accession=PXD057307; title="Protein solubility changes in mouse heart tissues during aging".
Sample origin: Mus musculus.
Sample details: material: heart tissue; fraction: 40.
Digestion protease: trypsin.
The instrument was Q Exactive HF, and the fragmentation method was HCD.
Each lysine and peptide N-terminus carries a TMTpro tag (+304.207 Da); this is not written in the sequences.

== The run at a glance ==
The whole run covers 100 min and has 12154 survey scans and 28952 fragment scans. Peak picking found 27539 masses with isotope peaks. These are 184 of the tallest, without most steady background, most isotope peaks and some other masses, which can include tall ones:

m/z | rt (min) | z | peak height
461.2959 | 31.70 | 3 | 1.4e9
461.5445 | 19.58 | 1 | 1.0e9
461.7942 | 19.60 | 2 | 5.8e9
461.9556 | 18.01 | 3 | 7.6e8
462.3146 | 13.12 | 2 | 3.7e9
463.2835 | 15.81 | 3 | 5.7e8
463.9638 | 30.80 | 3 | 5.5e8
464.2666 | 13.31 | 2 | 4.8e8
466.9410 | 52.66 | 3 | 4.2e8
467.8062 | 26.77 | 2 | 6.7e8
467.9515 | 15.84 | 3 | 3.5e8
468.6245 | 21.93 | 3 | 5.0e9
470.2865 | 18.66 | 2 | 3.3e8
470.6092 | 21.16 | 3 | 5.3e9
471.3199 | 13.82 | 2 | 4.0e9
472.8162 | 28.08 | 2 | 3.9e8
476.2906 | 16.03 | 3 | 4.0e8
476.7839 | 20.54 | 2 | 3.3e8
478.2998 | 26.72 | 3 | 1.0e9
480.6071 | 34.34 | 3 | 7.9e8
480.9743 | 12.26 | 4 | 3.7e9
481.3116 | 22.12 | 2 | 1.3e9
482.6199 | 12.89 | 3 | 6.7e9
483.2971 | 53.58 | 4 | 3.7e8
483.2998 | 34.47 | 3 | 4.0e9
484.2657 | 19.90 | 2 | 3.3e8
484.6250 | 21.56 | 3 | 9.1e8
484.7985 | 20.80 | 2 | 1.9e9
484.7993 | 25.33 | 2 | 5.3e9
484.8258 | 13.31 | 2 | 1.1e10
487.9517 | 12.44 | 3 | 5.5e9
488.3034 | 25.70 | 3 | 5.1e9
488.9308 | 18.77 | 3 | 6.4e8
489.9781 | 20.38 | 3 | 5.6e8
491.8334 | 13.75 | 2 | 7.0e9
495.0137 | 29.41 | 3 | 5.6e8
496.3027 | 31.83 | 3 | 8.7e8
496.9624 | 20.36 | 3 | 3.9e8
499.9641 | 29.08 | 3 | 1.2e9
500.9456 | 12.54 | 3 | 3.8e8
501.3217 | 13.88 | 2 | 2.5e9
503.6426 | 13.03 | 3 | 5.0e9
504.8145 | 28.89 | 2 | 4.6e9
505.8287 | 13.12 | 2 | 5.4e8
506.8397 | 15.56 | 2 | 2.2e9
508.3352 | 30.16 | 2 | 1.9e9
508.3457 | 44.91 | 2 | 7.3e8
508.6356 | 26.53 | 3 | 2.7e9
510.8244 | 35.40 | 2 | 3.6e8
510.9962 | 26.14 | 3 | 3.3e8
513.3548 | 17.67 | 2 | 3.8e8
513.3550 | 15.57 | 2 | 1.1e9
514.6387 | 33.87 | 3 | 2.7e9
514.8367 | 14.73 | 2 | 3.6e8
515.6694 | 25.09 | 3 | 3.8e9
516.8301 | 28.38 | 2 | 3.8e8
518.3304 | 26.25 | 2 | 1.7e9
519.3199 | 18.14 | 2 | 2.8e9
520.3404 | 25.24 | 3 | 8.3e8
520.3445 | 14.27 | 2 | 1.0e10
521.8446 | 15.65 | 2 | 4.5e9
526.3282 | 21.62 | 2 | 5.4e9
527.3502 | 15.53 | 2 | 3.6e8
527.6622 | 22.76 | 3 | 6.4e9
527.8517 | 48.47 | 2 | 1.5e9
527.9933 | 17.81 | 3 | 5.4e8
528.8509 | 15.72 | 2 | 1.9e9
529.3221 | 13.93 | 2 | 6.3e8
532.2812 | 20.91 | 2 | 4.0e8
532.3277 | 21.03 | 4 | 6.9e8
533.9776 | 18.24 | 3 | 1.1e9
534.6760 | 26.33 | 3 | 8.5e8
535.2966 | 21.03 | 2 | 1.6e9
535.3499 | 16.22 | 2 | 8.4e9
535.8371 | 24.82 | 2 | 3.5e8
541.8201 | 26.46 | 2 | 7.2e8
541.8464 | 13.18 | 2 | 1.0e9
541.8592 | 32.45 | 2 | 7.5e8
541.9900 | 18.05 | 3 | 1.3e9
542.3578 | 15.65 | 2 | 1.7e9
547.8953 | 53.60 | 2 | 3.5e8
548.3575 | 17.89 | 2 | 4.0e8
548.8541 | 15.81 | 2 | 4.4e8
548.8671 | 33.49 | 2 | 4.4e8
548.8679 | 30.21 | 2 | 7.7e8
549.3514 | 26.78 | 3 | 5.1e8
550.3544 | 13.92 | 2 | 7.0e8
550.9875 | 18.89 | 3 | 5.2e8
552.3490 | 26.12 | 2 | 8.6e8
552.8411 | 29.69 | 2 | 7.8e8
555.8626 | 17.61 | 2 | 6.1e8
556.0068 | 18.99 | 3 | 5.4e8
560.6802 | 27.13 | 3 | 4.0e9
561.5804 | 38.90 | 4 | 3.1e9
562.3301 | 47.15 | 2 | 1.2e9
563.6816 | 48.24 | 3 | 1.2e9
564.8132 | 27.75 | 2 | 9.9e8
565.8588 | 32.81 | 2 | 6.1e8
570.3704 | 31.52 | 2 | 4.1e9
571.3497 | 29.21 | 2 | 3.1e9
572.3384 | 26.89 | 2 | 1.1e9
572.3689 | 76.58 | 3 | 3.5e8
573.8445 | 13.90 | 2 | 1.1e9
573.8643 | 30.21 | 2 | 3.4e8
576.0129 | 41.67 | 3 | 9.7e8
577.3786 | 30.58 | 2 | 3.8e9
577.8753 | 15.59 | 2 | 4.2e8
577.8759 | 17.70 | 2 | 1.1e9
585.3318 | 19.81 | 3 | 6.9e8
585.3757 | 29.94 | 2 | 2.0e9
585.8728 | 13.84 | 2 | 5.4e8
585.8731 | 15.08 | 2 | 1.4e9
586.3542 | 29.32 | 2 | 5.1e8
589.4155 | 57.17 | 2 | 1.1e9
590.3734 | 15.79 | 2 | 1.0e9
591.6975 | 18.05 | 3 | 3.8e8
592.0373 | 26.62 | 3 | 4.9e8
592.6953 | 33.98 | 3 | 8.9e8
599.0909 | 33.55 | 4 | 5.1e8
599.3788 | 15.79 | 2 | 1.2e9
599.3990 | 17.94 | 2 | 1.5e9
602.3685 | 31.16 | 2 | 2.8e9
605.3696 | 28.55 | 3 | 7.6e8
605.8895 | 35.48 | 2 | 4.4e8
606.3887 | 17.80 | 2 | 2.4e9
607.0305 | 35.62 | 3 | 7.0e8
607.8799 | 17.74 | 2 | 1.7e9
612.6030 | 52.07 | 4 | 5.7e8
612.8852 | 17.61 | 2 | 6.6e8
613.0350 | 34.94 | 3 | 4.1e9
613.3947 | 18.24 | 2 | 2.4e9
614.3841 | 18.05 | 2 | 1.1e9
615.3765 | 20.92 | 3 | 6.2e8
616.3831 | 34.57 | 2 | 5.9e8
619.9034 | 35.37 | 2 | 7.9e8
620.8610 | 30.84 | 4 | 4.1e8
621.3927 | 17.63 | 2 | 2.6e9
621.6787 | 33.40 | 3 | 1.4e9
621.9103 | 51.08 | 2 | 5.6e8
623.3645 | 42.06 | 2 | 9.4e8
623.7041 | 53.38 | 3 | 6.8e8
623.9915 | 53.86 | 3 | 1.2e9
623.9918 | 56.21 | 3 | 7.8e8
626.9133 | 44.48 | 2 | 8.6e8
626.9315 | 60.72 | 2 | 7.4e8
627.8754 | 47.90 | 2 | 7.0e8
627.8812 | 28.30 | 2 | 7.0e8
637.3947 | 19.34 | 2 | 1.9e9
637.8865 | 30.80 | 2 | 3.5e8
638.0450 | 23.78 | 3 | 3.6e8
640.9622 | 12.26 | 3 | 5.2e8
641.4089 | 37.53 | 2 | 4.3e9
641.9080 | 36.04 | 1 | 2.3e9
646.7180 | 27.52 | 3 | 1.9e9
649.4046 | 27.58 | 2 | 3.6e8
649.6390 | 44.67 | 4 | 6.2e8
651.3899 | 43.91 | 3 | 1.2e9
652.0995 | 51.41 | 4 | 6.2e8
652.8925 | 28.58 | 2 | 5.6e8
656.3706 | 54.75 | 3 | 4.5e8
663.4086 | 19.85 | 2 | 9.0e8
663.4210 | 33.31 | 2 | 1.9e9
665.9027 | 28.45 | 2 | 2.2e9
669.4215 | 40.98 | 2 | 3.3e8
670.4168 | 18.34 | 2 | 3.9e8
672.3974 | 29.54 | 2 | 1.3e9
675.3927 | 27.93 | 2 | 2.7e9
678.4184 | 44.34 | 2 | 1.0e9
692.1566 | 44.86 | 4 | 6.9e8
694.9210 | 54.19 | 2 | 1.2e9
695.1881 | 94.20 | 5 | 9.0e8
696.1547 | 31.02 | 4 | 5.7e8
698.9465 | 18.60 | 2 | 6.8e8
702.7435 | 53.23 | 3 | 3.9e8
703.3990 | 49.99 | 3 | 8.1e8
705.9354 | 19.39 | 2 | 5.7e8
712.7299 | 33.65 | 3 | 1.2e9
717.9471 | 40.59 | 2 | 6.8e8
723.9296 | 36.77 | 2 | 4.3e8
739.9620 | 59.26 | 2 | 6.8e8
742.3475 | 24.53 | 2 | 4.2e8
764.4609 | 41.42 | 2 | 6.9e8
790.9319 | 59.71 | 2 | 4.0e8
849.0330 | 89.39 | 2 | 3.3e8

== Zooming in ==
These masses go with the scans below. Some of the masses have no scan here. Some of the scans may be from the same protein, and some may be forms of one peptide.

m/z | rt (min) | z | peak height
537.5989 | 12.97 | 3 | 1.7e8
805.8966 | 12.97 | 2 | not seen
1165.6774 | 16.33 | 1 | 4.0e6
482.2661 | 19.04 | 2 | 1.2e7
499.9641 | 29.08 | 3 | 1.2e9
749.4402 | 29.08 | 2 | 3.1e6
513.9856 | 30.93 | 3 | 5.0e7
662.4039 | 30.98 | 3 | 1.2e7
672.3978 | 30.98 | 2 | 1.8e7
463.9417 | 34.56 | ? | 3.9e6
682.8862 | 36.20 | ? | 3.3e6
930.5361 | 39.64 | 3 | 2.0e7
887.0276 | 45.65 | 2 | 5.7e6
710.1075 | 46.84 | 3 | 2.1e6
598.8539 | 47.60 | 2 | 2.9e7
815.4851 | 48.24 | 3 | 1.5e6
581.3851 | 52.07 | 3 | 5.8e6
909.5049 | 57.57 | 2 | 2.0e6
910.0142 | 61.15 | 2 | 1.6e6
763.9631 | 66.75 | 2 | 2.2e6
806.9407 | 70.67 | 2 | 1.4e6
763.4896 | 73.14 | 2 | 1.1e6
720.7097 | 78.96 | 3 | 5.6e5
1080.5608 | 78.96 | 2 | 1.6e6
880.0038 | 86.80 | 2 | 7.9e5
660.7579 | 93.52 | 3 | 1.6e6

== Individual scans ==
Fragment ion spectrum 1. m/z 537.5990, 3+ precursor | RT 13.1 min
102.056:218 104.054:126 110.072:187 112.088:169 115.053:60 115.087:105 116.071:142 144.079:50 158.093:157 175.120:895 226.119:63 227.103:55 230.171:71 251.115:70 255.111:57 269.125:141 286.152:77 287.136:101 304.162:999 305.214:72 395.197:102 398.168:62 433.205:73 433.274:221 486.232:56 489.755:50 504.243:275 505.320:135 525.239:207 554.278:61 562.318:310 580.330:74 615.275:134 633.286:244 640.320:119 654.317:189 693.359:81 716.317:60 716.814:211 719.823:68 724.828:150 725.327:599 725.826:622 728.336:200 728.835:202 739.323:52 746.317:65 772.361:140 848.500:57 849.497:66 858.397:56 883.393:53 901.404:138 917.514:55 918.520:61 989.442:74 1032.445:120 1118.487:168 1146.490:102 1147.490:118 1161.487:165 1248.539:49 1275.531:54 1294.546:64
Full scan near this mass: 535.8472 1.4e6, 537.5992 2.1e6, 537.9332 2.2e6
Peak assignments:
y1: 175.120
y2: 304.162
y3: 433.205
y4: 504.243
y5: 633.286
y6++: 395.197
y8++: 525.239
b1: 433.274
b2: 562.318
b3: 693.359
b5++: 489.755
b6++: 554.278
b8++: 654.317
y1-NH3: 158.093
y2-H2O: 286.152
y2-NH3: 287.136
y4-H2O: 486.232
y5-H2O: 615.275
y6-NH3: 772.361
y7-NH3: 901.404
y8-NH3: 1032.445
y9-NH3: 1161.487
imm E: 102.056
imm M: 104.054
imm R-NH3: 112.088
whole tag: 305.214
Candidate: QEMEREAEER
Probability: 0.99
From: Troponin I, cardiac muscle (Tnni3, P48787)

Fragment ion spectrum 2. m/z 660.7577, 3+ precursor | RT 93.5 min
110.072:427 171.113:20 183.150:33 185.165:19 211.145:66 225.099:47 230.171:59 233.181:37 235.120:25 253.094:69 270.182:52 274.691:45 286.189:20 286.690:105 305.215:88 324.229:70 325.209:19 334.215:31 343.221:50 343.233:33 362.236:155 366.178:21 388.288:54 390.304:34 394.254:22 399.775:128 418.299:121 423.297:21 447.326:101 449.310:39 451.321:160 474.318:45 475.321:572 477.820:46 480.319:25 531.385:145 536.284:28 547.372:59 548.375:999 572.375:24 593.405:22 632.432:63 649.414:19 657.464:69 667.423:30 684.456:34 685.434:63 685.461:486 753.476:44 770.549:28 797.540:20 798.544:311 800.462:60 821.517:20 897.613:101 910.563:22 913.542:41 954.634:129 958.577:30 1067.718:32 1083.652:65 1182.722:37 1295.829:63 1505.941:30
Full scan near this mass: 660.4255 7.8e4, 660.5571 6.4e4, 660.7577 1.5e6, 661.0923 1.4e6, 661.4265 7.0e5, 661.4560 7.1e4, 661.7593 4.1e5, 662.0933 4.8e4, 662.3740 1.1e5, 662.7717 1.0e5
Peak assignments:
y1: 451.321
y2: 548.375
y2++: 274.691
y3: 685.434
y3++: 343.221
y4: 800.462
y5: 913.542
y7: 1083.652
y8: 1182.722
y11: 1505.941
y11++: 753.476
b1: 362.236
b2: 475.321
b3: 572.375
b4: 685.461
b5: 798.544
b6: 897.613
b7: 954.634
b8: 1067.718
b10: 1295.829
y3-H2O: 667.423
a2: 447.326
a4: 657.464
a5: 770.549
internal GL: 171.113
internal IP-CO: 183.150
internal IP: 211.145
internal DH-CO: 225.099
internal HP: 235.120
internal DH: 253.094
internal LVG: 270.182
internal IPI: 324.229
internal LDH: 366.178
internal PILV: 423.297
internal PILVG: 480.319
internal PILVGL: 593.405
imm H: 110.072
whole tag: 305.215
Candidate: GIPILVGLLDHPK
Probability: 0.99
From: Catenin delta-1 (Ctnnd1, P30999)

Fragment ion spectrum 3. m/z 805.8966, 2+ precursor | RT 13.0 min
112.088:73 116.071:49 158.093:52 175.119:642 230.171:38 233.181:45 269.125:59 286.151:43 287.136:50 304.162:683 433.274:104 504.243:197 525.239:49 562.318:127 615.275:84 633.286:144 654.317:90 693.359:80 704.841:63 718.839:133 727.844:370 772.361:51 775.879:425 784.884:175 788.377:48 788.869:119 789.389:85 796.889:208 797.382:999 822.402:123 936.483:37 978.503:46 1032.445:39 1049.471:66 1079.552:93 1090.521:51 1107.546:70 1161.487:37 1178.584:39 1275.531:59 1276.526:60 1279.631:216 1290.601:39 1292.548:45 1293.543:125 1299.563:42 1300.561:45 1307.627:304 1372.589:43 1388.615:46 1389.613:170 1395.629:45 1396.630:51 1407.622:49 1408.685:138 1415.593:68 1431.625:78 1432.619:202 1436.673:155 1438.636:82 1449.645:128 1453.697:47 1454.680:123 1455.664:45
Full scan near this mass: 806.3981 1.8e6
Same neutral mass as scan 1, at another charge and at about the same time. Shared peaks include that scan's b2, b3, b8++, y1, y2, y4, y5 and y8++.
Peak assignments:
y1: 175.119
y2: 304.162
y4: 504.243
y5: 633.286
y6: 789.389
y8: 1049.471
y8++: 525.239
b1: 433.274
b2: 562.318
b3: 693.359
b4: 822.402
b5: 978.503
b6: 1107.546
b7: 1178.584
b8: 1307.627
b8++: 654.317
b9: 1436.673
b9++: 718.839
y1-NH3: 158.093
y2-H2O: 286.151
y2-NH3: 287.136
y5-H2O: 615.275
y6-NH3: 772.361
y8-NH3: 1032.445
y9-NH3: 1161.487
b6-NH3: 1090.521
b8-NH3: 1290.601
a6: 1079.552
a8: 1279.631
p-H2O++: 796.889
p-NH3++: 797.382
imm R-NH3: 112.088
Candidate: QEMEREAEER
Probability: 0.99
From: Troponin I, cardiac muscle (Tnni3, P48787)

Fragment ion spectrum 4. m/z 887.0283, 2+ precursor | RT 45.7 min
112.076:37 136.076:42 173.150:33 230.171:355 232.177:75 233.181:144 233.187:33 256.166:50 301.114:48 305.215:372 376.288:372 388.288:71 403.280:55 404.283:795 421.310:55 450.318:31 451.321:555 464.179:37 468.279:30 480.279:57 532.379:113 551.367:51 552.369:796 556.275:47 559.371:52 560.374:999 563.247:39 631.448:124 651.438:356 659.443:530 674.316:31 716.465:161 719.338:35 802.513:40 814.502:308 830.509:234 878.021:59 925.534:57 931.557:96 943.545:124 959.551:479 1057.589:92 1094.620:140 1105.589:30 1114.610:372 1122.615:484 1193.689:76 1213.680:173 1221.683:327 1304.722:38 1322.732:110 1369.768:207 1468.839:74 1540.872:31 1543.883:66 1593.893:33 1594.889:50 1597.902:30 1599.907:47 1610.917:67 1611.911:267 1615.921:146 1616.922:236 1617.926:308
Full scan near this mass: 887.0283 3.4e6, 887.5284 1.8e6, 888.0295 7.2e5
Peak assignments:
y1: 451.321
y2: 552.369
y3: 651.438
y4: 814.502
y5: 943.545
y6: 1057.589
y7: 1114.610
y8: 1213.680
y9: 1369.768
b1: 404.283
b2: 560.374
b3: 659.443
b4: 716.465
b5: 830.509
b6: 959.551
b6++: 480.279
b7: 1122.615
b8: 1221.683
b9: 1322.732
y5-H2O: 925.534
b7-NH3: 1105.589
b9-H2O: 1304.722
a1: 376.288
a2: 532.379
a3: 631.448
a5: 802.513
a6: 931.557
a7: 1094.620
a8: 1193.689
p-H2O++: 878.021
internal GNE: 301.114
internal GNEY: 464.179
imm Y: 136.076
whole tag: 305.215
Candidate: VRVGNEYVTK
Probability: 0.90
From: Myosin-7B (Myh7b, A2AQP0)

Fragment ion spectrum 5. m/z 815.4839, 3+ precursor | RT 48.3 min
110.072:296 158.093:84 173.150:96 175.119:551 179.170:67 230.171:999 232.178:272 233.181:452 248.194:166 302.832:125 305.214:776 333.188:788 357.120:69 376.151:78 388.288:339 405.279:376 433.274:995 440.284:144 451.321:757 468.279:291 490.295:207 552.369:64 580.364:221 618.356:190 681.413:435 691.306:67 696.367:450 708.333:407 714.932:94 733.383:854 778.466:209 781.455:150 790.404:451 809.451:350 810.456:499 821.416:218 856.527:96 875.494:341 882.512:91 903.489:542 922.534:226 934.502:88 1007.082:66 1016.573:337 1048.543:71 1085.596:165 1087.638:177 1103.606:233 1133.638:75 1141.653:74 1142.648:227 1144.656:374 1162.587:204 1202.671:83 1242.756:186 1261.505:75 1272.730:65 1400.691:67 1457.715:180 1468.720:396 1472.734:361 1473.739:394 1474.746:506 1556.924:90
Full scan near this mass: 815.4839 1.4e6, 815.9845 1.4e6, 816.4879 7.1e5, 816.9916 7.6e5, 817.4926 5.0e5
Peak assignments:
y1: 451.321
y2: 580.364
y3: 681.413
y4: 810.456
y5: 1242.756
y7++: 714.932
y10++: 856.527
b1: 433.274
b2: 490.295
b3: 618.356
b4: 733.383
b5: 790.404
b6: 903.489
b7: 1016.573
b8: 1103.606
b9: 1202.671
b11++: 882.512
b8-H2O: 1085.596
a1: 405.279
a6: 875.494
whole tag: 305.214
Candidate: QGQDGLLSVKETEK
Probability: 0.99
From: Endoplasmic reticulum resident protein 29 (Erp29, P57759)

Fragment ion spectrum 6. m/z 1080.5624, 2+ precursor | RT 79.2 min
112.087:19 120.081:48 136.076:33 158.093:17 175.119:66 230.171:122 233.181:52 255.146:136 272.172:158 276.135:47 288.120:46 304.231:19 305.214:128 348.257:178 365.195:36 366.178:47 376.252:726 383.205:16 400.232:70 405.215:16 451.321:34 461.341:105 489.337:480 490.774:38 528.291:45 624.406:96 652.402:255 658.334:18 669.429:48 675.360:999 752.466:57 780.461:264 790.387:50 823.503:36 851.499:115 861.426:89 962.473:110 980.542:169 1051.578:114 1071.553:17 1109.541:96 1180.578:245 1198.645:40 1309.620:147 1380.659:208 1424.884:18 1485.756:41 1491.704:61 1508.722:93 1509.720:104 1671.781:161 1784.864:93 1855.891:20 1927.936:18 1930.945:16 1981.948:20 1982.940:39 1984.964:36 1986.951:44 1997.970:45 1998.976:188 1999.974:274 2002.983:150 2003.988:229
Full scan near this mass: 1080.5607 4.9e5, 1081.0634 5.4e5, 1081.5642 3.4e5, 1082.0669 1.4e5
Peak assignments:
y1: 175.119
y2: 272.172
y3: 400.232
y4: 528.291
y5: 675.360
y6: 790.387
y7: 861.426
y8: 962.473
y9: 1109.541
y10: 1180.578
y11: 1309.620
y12: 1380.659
y13: 1508.722
y14: 1671.781
y15: 1784.864
b1: 376.252
b2: 489.337
b3: 652.402
b4: 780.461
b5: 851.499
b6: 980.542
b7: 1051.578
b8: 1198.645
b11: 1485.756
y1-NH3: 158.093
y2-NH3: 255.146
y3-NH3: 383.205
y5-NH3: 658.334
y13-NH3: 1491.704
a1: 348.257
a2: 461.341
a3: 624.406
a4: 752.466
a5: 823.503
p-H2O++: 1071.553
internal FQ: 276.135
internal TAD: 288.120
internal LYQ: 405.215
imm R-NH3: 112.087
imm F: 120.081
imm Y: 136.076
whole tag: 305.214
y13 isotope: 1509.720
Candidate: ALYQAEAFTADFQQPR
Probability: 0.99
From: a variant or close relative of Serine protease inhibitor A3N (Serpina3n, Q91WP6)

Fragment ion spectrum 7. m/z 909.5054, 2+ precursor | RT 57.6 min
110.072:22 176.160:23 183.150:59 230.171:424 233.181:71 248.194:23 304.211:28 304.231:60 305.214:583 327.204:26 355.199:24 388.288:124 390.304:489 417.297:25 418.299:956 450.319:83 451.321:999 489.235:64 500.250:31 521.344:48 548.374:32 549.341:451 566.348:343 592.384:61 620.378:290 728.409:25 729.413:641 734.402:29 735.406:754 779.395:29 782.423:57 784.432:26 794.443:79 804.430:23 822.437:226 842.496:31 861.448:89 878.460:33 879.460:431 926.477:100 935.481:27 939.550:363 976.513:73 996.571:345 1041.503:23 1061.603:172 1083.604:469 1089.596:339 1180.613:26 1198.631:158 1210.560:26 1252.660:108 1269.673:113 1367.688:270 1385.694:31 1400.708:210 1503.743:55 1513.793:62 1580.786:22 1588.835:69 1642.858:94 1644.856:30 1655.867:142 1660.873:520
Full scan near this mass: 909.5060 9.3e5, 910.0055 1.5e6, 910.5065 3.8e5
Peak assignments:
y1: 451.321
y2: 566.348
y3: 729.413
y4: 842.496
y5: 939.550
y6: 996.571
y7: 1083.604
y8: 1198.631
y9: 1269.673
y10: 1400.708
b1: 418.299
b2: 549.341
b3: 620.378
b4: 735.406
b5: 822.437
b6: 879.460
b7: 976.513
b8: 1089.596
b9: 1252.660
b10: 1367.688
y8-H2O: 1180.613
b5-H2O: 804.430
b6-H2O: 861.448
a1: 390.304
a2: 521.344
a3: 592.384
a5: 794.443
a8: 1061.603
internal SGPI: 355.199
internal PIYD: 489.235
whole tag: 305.214
Candidate: IMADSGPIYDK
Probability: 0.99
From: Thrombospondin-1 (Thbs1, P35441)

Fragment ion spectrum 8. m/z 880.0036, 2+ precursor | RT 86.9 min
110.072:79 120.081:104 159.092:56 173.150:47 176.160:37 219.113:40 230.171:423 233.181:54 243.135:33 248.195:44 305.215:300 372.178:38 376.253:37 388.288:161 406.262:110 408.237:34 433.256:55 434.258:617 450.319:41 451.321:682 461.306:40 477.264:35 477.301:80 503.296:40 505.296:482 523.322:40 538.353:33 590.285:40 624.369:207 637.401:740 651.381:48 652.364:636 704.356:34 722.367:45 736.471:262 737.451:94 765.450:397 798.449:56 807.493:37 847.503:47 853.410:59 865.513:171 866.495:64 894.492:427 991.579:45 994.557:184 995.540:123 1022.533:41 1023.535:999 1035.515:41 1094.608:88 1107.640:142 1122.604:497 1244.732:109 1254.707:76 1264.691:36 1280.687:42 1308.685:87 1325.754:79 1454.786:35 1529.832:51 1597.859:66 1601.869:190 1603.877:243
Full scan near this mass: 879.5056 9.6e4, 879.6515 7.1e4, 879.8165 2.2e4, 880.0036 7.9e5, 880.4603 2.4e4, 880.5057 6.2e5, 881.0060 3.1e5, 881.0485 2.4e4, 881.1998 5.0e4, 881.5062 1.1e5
Peak assignments:
y1: 451.321
y2: 637.401
y3: 736.471
y4: 865.513
y4++: 433.256
y5: 994.557
y6: 1107.640
y7: 1254.707
y8: 1325.754
b1: 434.258
b2: 505.296
b3: 652.364
b4: 765.450
b5: 894.492
b6: 1023.535
b7: 1122.604
b8: 1308.685
y4-H2O: 847.503
a1: 406.262
a2: 477.301
a3: 624.369
a4: 737.451
a5: 866.495
a6: 995.540
a7: 1094.608
a8: 1280.687
internal AF: 219.113
internal LE: 243.135
internal LEE: 372.178
imm F: 120.081
imm W: 159.092
whole tag: 305.215
Candidate: EAFLEEVWK
Probability: 0.99
From: Valine--tRNA ligase (Vars1, Q9Z1Q9)

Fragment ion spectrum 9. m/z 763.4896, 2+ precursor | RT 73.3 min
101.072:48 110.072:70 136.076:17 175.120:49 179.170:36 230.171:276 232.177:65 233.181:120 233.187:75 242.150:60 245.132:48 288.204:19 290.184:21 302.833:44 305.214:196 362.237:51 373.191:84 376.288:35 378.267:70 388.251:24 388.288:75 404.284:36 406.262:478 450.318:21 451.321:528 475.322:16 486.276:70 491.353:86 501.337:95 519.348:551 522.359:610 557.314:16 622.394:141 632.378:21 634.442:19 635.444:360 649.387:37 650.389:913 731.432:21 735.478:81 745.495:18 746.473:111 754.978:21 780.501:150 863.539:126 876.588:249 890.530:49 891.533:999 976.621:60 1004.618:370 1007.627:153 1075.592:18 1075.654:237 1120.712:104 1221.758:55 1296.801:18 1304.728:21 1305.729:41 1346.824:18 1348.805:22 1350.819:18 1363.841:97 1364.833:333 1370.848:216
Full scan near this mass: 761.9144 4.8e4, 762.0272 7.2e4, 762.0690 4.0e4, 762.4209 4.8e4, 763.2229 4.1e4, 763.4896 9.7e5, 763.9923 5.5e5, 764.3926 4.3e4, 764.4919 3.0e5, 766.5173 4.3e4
Peak assignments:
y1: 451.321
y2: 522.359
y3: 635.444
y5: 876.588
y6: 1007.627
y7: 1120.712
b1: 406.262
b2: 519.348
b3: 650.389
b5: 891.533
b6: 1004.618
b7: 1075.654
y4-H2O: 745.495
y4-NH3: 746.473
b2-H2O: 501.337
b3-H2O: 632.378
a1: 378.267
a2: 491.353
a3: 622.394
a5: 863.539
a6: 976.621
p-NH3++: 754.978
internal LQ: 242.150
internal LM: 245.132
internal MLQ: 373.191
internal LMLQ: 486.276
imm Q: 101.072
whole tag: 305.214
Candidate: TLMLQIAK
Probability: 0.99
From: Troponin I, cardiac muscle (Tnni3, P48787)

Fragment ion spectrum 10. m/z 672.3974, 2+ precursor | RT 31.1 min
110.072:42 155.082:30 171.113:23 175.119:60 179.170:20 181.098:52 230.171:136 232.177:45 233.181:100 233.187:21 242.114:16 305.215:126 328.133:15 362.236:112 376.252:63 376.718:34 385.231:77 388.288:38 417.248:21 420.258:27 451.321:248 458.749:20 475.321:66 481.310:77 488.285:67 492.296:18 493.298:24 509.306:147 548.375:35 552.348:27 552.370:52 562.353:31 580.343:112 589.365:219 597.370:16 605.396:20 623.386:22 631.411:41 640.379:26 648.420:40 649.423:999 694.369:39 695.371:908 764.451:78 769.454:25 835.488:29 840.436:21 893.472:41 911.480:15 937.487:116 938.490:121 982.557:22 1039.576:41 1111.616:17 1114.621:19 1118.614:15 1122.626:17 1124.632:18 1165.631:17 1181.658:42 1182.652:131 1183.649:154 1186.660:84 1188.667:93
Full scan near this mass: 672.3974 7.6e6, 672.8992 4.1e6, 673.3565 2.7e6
Peak assignments:
y1: 451.321
y2: 552.370
y3: 649.423
y4: 764.451
y5: 835.488
y6: 982.557
b1: 362.236
b2: 509.306
b3: 580.343
b4: 695.371
b6: 893.472
y3-H2O: 631.411
a2: 481.310
a3: 552.348
whole tag: 305.215
Candidate: GFADPTK
Probability: 0.99
From: Sorbin and SH3 domain containing 2 (Sorbs2, A0A5F8MPQ4)

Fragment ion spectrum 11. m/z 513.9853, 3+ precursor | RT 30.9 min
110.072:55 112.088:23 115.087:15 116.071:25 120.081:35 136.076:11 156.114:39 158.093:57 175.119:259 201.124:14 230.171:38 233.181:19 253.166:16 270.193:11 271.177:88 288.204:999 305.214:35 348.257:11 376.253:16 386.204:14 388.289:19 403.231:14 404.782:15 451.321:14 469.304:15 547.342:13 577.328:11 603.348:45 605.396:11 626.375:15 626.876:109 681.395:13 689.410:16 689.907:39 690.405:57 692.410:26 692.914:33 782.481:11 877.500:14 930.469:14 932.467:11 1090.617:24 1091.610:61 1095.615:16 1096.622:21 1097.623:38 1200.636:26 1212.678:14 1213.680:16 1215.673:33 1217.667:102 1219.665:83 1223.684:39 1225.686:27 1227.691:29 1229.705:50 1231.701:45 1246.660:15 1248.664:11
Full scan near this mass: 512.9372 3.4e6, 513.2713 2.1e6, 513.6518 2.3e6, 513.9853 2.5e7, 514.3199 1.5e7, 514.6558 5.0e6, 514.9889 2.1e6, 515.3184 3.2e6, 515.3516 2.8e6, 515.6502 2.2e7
Peak assignments:
y1: 175.119
y2: 288.204
y3: 403.231
y5: 603.348
b1: 376.253
b2++: 404.782
b3++: 469.304
b6++: 626.876
y1-NH3: 158.093
y2-H2O: 270.193
y2-NH3: 271.177
y3-NH3: 386.204
a1: 348.257
internal SL: 201.124
imm R-NH3: 112.088
whole tag: 305.214
Candidate: AKESLDLR
Probability: 0.98
From: Troponin I, cardiac muscle (Tnni3, P48787)

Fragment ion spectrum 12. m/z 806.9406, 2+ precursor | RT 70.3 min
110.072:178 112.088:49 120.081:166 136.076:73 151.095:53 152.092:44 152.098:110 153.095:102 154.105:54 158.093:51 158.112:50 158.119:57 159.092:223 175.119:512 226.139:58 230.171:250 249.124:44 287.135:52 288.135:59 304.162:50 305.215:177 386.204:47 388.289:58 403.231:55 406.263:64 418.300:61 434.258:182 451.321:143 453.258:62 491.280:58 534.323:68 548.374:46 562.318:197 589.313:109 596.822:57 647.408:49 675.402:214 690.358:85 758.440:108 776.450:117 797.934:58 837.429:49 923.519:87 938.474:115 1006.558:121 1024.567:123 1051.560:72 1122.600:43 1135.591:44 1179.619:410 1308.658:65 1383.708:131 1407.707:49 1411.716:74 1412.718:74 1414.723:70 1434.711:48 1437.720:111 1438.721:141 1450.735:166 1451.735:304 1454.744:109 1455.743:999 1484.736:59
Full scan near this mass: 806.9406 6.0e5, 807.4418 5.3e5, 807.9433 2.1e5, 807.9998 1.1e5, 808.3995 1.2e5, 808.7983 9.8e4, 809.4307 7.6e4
Peak assignments:
y1: 175.119
y2: 304.162
y3: 403.231
y4: 589.313
y5: 690.358
y6: 837.429
y7: 938.474
y8: 1051.560
y9: 1122.600
y10: 1179.619
b1: 434.258
b2: 491.280
b3: 562.318
b4: 675.402
b5: 776.450
b6: 923.519
b7: 1024.567
y1-NH3: 158.093
y2-NH3: 287.135
y3-NH3: 386.204
b5-H2O: 758.440
b7-H2O: 1006.558
a1: 406.263
a3: 534.323
a4: 647.408
p-H2O++: 797.934
internal TF: 249.124
internal TW: 288.135
imm R-NH3: 112.088
imm F: 120.081
imm W: 159.092
whole tag: 305.215
Candidate: EGAITFTWVER
Probability: 0.99
From: Signal transducer and activator of transcription 1 (Stat1, P42225)

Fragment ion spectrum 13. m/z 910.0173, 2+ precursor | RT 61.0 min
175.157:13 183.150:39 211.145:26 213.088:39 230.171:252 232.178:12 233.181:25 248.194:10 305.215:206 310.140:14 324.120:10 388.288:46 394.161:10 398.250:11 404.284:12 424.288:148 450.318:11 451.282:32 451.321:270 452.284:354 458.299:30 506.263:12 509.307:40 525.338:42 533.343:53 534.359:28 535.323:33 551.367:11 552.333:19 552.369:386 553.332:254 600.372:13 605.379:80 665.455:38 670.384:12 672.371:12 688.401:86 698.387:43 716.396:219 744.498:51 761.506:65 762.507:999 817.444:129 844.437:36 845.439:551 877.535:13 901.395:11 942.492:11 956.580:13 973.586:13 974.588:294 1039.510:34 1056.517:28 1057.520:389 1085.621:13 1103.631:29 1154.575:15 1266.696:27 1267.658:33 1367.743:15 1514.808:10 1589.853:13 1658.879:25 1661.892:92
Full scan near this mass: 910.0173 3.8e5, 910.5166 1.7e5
Peak assignments:
y1: 451.321
y2: 552.369
y3: 665.455
y4: 762.507
y5: 877.535
y6: 974.588
y7: 1103.631
y8: 1266.696
y9: 1367.743
b1: 452.284
b2: 553.332
b3: 716.396
b4: 845.439
b5: 942.492
b6: 1057.520
b7: 1154.575
b8: 1267.658
y2-H2O: 534.359
y4-H2O: 744.498
y6-H2O: 956.580
y7-H2O: 1085.621
b2-H2O: 535.323
b3-H2O: 698.387
b6-H2O: 1039.510
a1: 424.288
a2: 525.338
a3: 688.401
a4: 817.444
internal PI-CO: 183.150
internal PI: 211.145
internal PD: 213.088
internal PDP: 310.140
internal TYE: 394.161
whole tag: 305.215
Candidate: FTYEPDPITK
Probability: 0.99
From: Signal transducer and activator of transcription 1 (Stat1, P42225)

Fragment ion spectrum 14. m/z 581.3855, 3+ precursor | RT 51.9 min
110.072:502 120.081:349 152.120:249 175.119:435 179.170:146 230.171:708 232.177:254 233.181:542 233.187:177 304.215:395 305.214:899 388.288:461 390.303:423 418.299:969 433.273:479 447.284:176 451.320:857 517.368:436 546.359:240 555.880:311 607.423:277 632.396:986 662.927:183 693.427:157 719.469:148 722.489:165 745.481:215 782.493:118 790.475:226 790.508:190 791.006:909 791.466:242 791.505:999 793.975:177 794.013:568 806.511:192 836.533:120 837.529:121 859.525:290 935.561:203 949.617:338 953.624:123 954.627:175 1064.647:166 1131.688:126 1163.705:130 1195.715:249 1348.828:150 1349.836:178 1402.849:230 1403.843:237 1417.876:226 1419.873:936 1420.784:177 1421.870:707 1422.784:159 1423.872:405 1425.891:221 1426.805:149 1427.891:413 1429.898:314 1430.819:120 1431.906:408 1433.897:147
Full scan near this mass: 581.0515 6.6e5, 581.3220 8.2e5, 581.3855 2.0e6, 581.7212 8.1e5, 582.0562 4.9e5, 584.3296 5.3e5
Peak assignments:
y1: 451.320
y4++: 555.880
y6++: 662.927
b1: 418.299
b2: 517.368
b3: 632.396
b4: 745.481
b5: 859.525
a1: 390.303
whole tag: 305.214
Candidate: LVDLNKK
Probability: 0.99
From: Sorbin and SH3 domain containing 2 (Sorbs2, A0A5F8MPQ4)

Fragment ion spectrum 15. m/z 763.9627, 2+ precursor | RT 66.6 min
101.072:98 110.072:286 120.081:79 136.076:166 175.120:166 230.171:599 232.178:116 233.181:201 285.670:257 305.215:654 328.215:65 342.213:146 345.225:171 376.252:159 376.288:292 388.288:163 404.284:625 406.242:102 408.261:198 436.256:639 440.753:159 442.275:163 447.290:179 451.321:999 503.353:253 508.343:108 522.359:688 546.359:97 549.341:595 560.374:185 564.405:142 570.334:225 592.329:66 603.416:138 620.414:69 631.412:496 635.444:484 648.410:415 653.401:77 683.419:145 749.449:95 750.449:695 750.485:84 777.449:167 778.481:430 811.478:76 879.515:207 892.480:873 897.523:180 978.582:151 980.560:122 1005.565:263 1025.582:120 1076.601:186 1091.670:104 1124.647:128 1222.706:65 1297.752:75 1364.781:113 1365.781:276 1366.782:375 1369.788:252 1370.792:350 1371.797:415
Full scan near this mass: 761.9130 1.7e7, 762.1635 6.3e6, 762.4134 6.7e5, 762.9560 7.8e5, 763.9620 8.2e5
Peak assignments:
y1: 451.321
y2: 522.359
y3: 635.444
y5: 879.515
y6: 978.582
y7: 1091.670
b1: 436.256
b2: 549.341
b3: 648.410
b4: 777.449
b5: 892.480
b6: 1005.565
b7: 1076.601
a1: 408.261
a3: 620.414
whole tag: 305.215
Candidate: MLVEDIAK
Probability: 0.99
From: Glutathione hydrolase 5 proenzyme (Ggt5, Q9Z2A9)

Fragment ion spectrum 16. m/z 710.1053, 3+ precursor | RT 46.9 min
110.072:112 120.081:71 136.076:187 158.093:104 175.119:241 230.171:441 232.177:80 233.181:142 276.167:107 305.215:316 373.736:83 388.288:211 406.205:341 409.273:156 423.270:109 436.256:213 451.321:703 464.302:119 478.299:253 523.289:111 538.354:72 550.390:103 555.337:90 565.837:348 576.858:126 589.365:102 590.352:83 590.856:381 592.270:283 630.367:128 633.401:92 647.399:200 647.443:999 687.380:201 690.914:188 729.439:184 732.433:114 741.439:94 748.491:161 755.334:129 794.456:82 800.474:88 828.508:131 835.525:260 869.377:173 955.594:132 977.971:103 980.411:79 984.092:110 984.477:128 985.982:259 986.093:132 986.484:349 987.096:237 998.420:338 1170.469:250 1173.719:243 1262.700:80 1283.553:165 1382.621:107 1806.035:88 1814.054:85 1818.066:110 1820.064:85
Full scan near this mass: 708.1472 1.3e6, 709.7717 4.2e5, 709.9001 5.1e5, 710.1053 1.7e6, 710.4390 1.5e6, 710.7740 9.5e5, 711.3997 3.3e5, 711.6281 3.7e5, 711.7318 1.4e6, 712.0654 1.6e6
Peak assignments:
y1: 451.321
y2: 550.390
y3: 647.443
y4: 748.491
y5: 835.525
y9: 1173.719
b1: 436.256
b2: 523.289
b3: 955.594
b3++: 478.299
b5++: 555.337
b6++: 590.856
b7++: 647.399
b8++: 690.914
b9++: 741.439
b9-H2O++: 732.433
whole tag: 305.215
Candidate: MSKPGAISTPVK
Probability: 0.99
From: Tight junction protein 1 (Tjp1, P39447)

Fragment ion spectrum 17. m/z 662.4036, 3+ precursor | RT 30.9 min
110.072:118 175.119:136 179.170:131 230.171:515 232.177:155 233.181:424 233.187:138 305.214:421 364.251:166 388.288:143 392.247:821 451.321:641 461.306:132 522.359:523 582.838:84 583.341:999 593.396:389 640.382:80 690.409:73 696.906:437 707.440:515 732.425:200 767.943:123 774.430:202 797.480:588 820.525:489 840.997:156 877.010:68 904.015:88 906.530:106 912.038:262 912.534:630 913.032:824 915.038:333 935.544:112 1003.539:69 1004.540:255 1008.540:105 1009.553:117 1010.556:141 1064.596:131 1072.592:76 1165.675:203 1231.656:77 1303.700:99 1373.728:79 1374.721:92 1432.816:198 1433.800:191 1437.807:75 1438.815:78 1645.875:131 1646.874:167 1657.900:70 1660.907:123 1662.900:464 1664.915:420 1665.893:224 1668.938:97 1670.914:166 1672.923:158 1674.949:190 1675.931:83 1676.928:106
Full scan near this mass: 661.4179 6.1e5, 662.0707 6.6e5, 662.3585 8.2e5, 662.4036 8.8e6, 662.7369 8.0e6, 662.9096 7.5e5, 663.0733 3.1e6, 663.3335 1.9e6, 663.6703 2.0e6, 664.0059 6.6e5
Peak assignments:
y1: 451.321
y2: 522.359
y3: 593.396
y4: 707.440
y5: 820.525
y6: 935.544
y7: 1064.596
y9++: 797.480
b1: 392.247
b3++: 461.306
b5: 1165.675
b5++: 583.341
b7++: 696.906
b8++: 732.425
b9++: 767.943
y4-NH3: 690.409
a1: 364.251
internal PKED: 774.430
whole tag: 305.214
Candidate: SPKEDINAAK
Probability: 0.99
From: Sorbin and SH3 domain containing 2 (Sorbs2, A0A5F8MPQ4)

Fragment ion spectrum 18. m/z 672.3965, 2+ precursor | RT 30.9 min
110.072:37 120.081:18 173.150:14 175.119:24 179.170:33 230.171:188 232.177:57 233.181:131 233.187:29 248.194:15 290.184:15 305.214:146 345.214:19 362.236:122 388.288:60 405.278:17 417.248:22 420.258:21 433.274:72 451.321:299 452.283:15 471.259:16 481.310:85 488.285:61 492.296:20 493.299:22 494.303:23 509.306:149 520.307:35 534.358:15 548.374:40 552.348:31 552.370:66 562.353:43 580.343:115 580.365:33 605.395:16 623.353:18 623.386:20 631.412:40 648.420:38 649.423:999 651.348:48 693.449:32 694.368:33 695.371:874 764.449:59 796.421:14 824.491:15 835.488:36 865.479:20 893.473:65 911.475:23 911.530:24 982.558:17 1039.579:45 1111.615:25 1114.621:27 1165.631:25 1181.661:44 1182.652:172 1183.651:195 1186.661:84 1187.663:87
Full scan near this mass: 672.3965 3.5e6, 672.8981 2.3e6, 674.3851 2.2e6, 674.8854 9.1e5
The same precursor as scan 10 and at about the same time. Recurring here: that scan's b4, b6, y1, y2, y3, y4, y5 and y6.
Peak assignments:
y1: 451.321
y2: 552.370
y3: 649.423
y4: 764.449
y5: 835.488
y6: 982.558
b1: 362.236
b2: 509.306
b3: 580.343
b4: 695.371
b6: 893.473
y2-H2O: 534.358
y3-H2O: 631.412
a2: 481.310
a3: 552.348
a6: 865.479
imm F: 120.081
whole tag: 305.214
Candidate: GFADPTK
Probability: 0.99
From: Sorbin and SH3 domain containing 2 (Sorbs2, A0A5F8MPQ4)

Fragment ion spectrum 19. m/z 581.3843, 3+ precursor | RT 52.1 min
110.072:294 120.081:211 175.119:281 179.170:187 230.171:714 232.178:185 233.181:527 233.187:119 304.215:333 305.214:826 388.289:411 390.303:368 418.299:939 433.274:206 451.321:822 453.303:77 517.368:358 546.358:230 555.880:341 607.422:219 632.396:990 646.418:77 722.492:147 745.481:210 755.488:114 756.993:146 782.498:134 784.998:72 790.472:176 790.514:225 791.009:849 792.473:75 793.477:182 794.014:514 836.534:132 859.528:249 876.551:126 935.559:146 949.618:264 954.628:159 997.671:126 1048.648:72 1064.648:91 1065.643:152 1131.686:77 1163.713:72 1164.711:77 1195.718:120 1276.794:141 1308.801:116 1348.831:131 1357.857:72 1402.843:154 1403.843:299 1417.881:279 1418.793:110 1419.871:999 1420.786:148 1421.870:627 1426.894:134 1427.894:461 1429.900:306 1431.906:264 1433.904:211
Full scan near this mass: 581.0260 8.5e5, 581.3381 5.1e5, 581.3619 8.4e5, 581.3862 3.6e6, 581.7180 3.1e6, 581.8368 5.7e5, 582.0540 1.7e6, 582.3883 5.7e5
The same precursor as scan 14 and at about the same time. Shared peaks include scan 14's b1, b2, b3, b4, b5, y1 and y4++.
Peak assignments:
y1: 451.321
y3: 997.671
y4++: 555.880
b1: 418.299
b2: 517.368
b3: 632.396
b4: 745.481
b5: 859.528
b6++: 646.418
a1: 390.303
whole tag: 305.214
Candidate: LVDLNKK
Probability: 0.99
From: Sorbin and SH3 domain containing 2 (Sorbs2, A0A5F8MPQ4)

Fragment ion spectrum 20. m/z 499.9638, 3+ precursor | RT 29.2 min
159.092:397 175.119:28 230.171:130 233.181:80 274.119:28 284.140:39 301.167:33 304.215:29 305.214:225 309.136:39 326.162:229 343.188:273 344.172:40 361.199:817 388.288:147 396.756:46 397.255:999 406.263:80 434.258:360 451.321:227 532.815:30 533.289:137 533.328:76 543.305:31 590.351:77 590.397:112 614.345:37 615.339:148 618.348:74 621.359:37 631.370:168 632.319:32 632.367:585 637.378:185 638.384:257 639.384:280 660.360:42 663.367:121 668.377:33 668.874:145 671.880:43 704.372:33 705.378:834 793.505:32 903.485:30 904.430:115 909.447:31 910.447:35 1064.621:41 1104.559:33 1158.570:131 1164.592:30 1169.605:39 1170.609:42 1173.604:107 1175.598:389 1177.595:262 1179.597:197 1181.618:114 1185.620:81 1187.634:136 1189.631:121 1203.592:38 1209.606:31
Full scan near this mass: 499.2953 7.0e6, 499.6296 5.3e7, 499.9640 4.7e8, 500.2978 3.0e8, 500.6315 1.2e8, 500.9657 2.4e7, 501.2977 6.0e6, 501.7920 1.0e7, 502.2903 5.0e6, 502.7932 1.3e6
Peak assignments:
y1: 451.321
y2++: 304.215
y3: 793.505
y3++: 397.255
y6: 1064.621
y6++: 532.815
b1: 434.258
b2: 533.328
b3: 590.351
b4: 705.378
y2-NH3: 590.397
a1: 406.263
imm W: 159.092
whole tag: 305.214
Candidate: EVGDWRK
Probability: 0.99
From: Troponin I, cardiac muscle (Tnni3, P48787) (or a close relative)

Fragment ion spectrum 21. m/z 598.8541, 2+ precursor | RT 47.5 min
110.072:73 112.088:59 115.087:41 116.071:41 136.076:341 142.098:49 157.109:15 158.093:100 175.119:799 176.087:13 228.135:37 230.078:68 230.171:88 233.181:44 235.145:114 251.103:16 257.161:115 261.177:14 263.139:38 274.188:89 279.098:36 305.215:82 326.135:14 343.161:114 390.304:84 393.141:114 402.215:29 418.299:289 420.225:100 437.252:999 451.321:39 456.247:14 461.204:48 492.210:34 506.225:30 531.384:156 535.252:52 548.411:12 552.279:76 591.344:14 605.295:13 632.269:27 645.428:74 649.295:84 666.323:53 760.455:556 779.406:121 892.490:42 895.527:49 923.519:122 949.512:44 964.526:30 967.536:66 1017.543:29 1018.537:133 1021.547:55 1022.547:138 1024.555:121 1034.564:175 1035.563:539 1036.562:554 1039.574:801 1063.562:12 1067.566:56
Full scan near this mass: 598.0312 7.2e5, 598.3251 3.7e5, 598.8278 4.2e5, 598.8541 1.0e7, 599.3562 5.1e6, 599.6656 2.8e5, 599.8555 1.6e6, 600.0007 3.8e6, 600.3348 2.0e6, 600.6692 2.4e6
Peak assignments:
y1: 175.119
y2: 274.188
y3: 437.252
y4: 552.279
y5: 666.323
y6: 779.406
b1: 418.299
b2: 531.384
b3: 645.428
b4: 760.455
b5: 923.519
y1-H2O: 157.109
y1-NH3: 158.093
y2-NH3: 257.161
y3-NH3: 420.225
y4-NH3: 535.252
y5-NH3: 649.295
a1: 390.304
a5: 895.527
internal IN: 228.135
internal ND: 230.078
internal YV-CO: 235.145
internal DY-CO: 251.103
internal YV: 263.139
internal DY: 279.098
internal IND: 343.161
internal NDY: 393.141
internal NDYV: 492.210
internal INDY: 506.225
imm R-NH3: 112.088
imm Y: 136.076
whole tag: 305.215
Candidate: LINDYVR
Probability: 0.99
From: Serine protease inhibitor A3N (Serpina3n, Q91WP6) (or a close relative)

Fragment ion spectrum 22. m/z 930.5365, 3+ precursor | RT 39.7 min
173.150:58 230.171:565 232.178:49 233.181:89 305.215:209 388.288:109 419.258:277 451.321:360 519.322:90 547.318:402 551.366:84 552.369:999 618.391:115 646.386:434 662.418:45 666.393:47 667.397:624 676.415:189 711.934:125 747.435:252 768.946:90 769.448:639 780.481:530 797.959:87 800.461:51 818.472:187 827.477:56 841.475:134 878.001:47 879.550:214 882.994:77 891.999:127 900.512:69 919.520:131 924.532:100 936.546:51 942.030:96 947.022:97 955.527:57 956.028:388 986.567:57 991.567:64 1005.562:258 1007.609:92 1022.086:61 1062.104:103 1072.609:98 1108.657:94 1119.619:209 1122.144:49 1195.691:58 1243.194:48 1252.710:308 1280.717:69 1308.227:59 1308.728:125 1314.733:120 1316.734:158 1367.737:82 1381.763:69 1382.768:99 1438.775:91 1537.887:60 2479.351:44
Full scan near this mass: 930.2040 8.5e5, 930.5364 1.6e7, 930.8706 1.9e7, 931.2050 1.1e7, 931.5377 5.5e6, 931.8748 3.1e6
Peak assignments:
y1: 451.321
y2: 552.369
y3: 667.397
y4: 780.481
y5: 879.550
y6: 1007.609
y7: 1108.657
y8: 1195.691
y9: 1252.710
y10: 1367.737
y11: 1438.775
y13++: 986.567
y14++: 1022.086
y15++: 1072.609
y16++: 1122.144
b1: 419.258
b2: 547.318
b3: 646.386
b4: 747.435
b5: 818.472
b6: 919.520
b7++: 676.415
b8++: 711.934
b9: 1537.887
b9++: 769.448
b10++: 797.959
b11++: 841.475
b12++: 891.999
b13++: 956.028
b14++: 1005.562
b15++: 1062.104
b16++: 1119.619
b5-H2O: 800.461
b12-H2O++: 882.994
b13-H2O++: 947.022
a2: 519.322
a3: 618.391
p-H2O+++: 924.532
whole tag: 305.215
Candidate: NQVTATKADGSTQVIDTK
Probability: 0.99
From: Dihydrolipoyl dehydrogenase, mitochondrial (Dld, O08749)

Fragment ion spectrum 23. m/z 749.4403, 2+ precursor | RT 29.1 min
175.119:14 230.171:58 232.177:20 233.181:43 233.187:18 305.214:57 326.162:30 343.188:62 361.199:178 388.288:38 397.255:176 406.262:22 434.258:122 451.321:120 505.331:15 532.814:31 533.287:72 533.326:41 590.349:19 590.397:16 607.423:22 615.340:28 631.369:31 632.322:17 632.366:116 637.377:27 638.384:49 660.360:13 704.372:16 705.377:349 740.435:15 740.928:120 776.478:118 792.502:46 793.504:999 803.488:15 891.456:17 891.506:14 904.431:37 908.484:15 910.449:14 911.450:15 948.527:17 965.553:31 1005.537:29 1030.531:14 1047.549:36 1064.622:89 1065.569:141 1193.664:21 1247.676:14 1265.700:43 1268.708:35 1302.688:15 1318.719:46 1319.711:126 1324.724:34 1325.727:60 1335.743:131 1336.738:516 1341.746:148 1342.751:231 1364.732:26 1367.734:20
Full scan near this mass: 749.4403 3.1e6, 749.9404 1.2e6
Same neutral mass as scan 20, at another charge and at about the same time. Recurring here: that scan's b1, b2, b3, b4, y1, y3, y6 and y6++.
Peak assignments:
y1: 451.321
y2: 607.423
y3: 793.504
y5: 965.553
y6: 1064.622
y6++: 532.814
b1: 434.258
b2: 533.326
b3: 590.349
b4: 705.377
b5: 891.456
b6: 1047.549
y2-NH3: 590.397
y3-NH3: 776.478
y4-NH3: 891.506
y5-NH3: 948.527
b6-NH3: 1030.531
a1: 406.262
a2: 505.331
p-H2O++: 740.435
p-NH3++: 740.928
internal WR: 343.188
whole tag: 305.214
Candidate: EVGDWRK
Probability: 0.99
From: Troponin I, cardiac muscle (Tnni3, P48787) (or a close relative)

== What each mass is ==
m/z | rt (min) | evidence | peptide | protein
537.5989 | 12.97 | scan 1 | QEMEREAEER | Tnni3
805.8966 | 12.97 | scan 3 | QEMEREAEER | Tnni3
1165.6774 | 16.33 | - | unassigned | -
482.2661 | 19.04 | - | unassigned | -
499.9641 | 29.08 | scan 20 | EVGDWRK | Tnni3 (or a close relative)
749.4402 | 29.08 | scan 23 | EVGDWRK | Tnni3 (or a close relative)
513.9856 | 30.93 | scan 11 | AKESLDLR | Tnni3
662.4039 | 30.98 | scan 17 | SPKEDINAAK | Sorbs2
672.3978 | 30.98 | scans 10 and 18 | GFADPTK | Sorbs2
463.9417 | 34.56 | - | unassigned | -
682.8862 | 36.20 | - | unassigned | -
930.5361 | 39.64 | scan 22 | NQVTATKADGSTQVIDTK | Dld
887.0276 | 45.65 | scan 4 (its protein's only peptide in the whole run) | VRVGNEYVTK | Myh7b (rests on one peptide)
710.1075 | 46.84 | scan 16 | MSKPGAISTPVK | Tjp1
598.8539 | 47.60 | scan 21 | LINDYVR | Serpina3n (or a close relative)
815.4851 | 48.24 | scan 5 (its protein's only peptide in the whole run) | QGQDGLLSVKETEK | Erp29 (rests on one peptide)
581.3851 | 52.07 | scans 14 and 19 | LVDLNKK | Sorbs2
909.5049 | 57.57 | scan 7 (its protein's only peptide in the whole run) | IMADSGPIYDK | Thbs1 (rests on one peptide)
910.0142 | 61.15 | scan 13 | FTYEPDPITK | Stat1
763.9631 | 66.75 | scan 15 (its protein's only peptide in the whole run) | MLVEDIAK | Ggt5 (rests on one peptide)
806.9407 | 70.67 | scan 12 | EGAITFTWVER | Stat1
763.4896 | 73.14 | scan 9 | TLMLQIAK | Tnni3
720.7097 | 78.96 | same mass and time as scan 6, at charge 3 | ALYQAEAFTADFQQPR | a variant or close relative of Serpina3n
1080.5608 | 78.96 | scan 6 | ALYQAEAFTADFQQPR | a variant or close relative of Serpina3n
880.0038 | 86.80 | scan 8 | EAFLEEVWK | Vars1
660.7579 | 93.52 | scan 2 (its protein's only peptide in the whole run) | GIPILVGLLDHPK | Ctnnd1 (rests on one peptide)

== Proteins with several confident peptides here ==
- Scans 1, 3, 9, 11, 20 and 23: 4 peptides of Troponin I, cardiac muscle (Tnni3, P48787). These scans cover residues 52-69, 164-171 and 188-194 of its 211 residues. 1 of the peptides could also come from a close relative.
- Scans 6 and 21: 2 peptides of Serine protease inhibitor A3N (Serpina3n, Q91WP6) or of its close relatives.
- Scans 10, 14, 17, 18 and 19: 3 peptides of Sorbin and SH3 domain containing 2 (Sorbs2, A0A5F8MPQ4). These scans cover residues 206-212, 215-221 and 315-324 of its 390 residues.
- Scans 12 and 13: 2 peptides of Signal transducer and activator of transcription 1 (Stat1, P42225). These scans cover residues 287-296 and 609-619 of its 749 residues.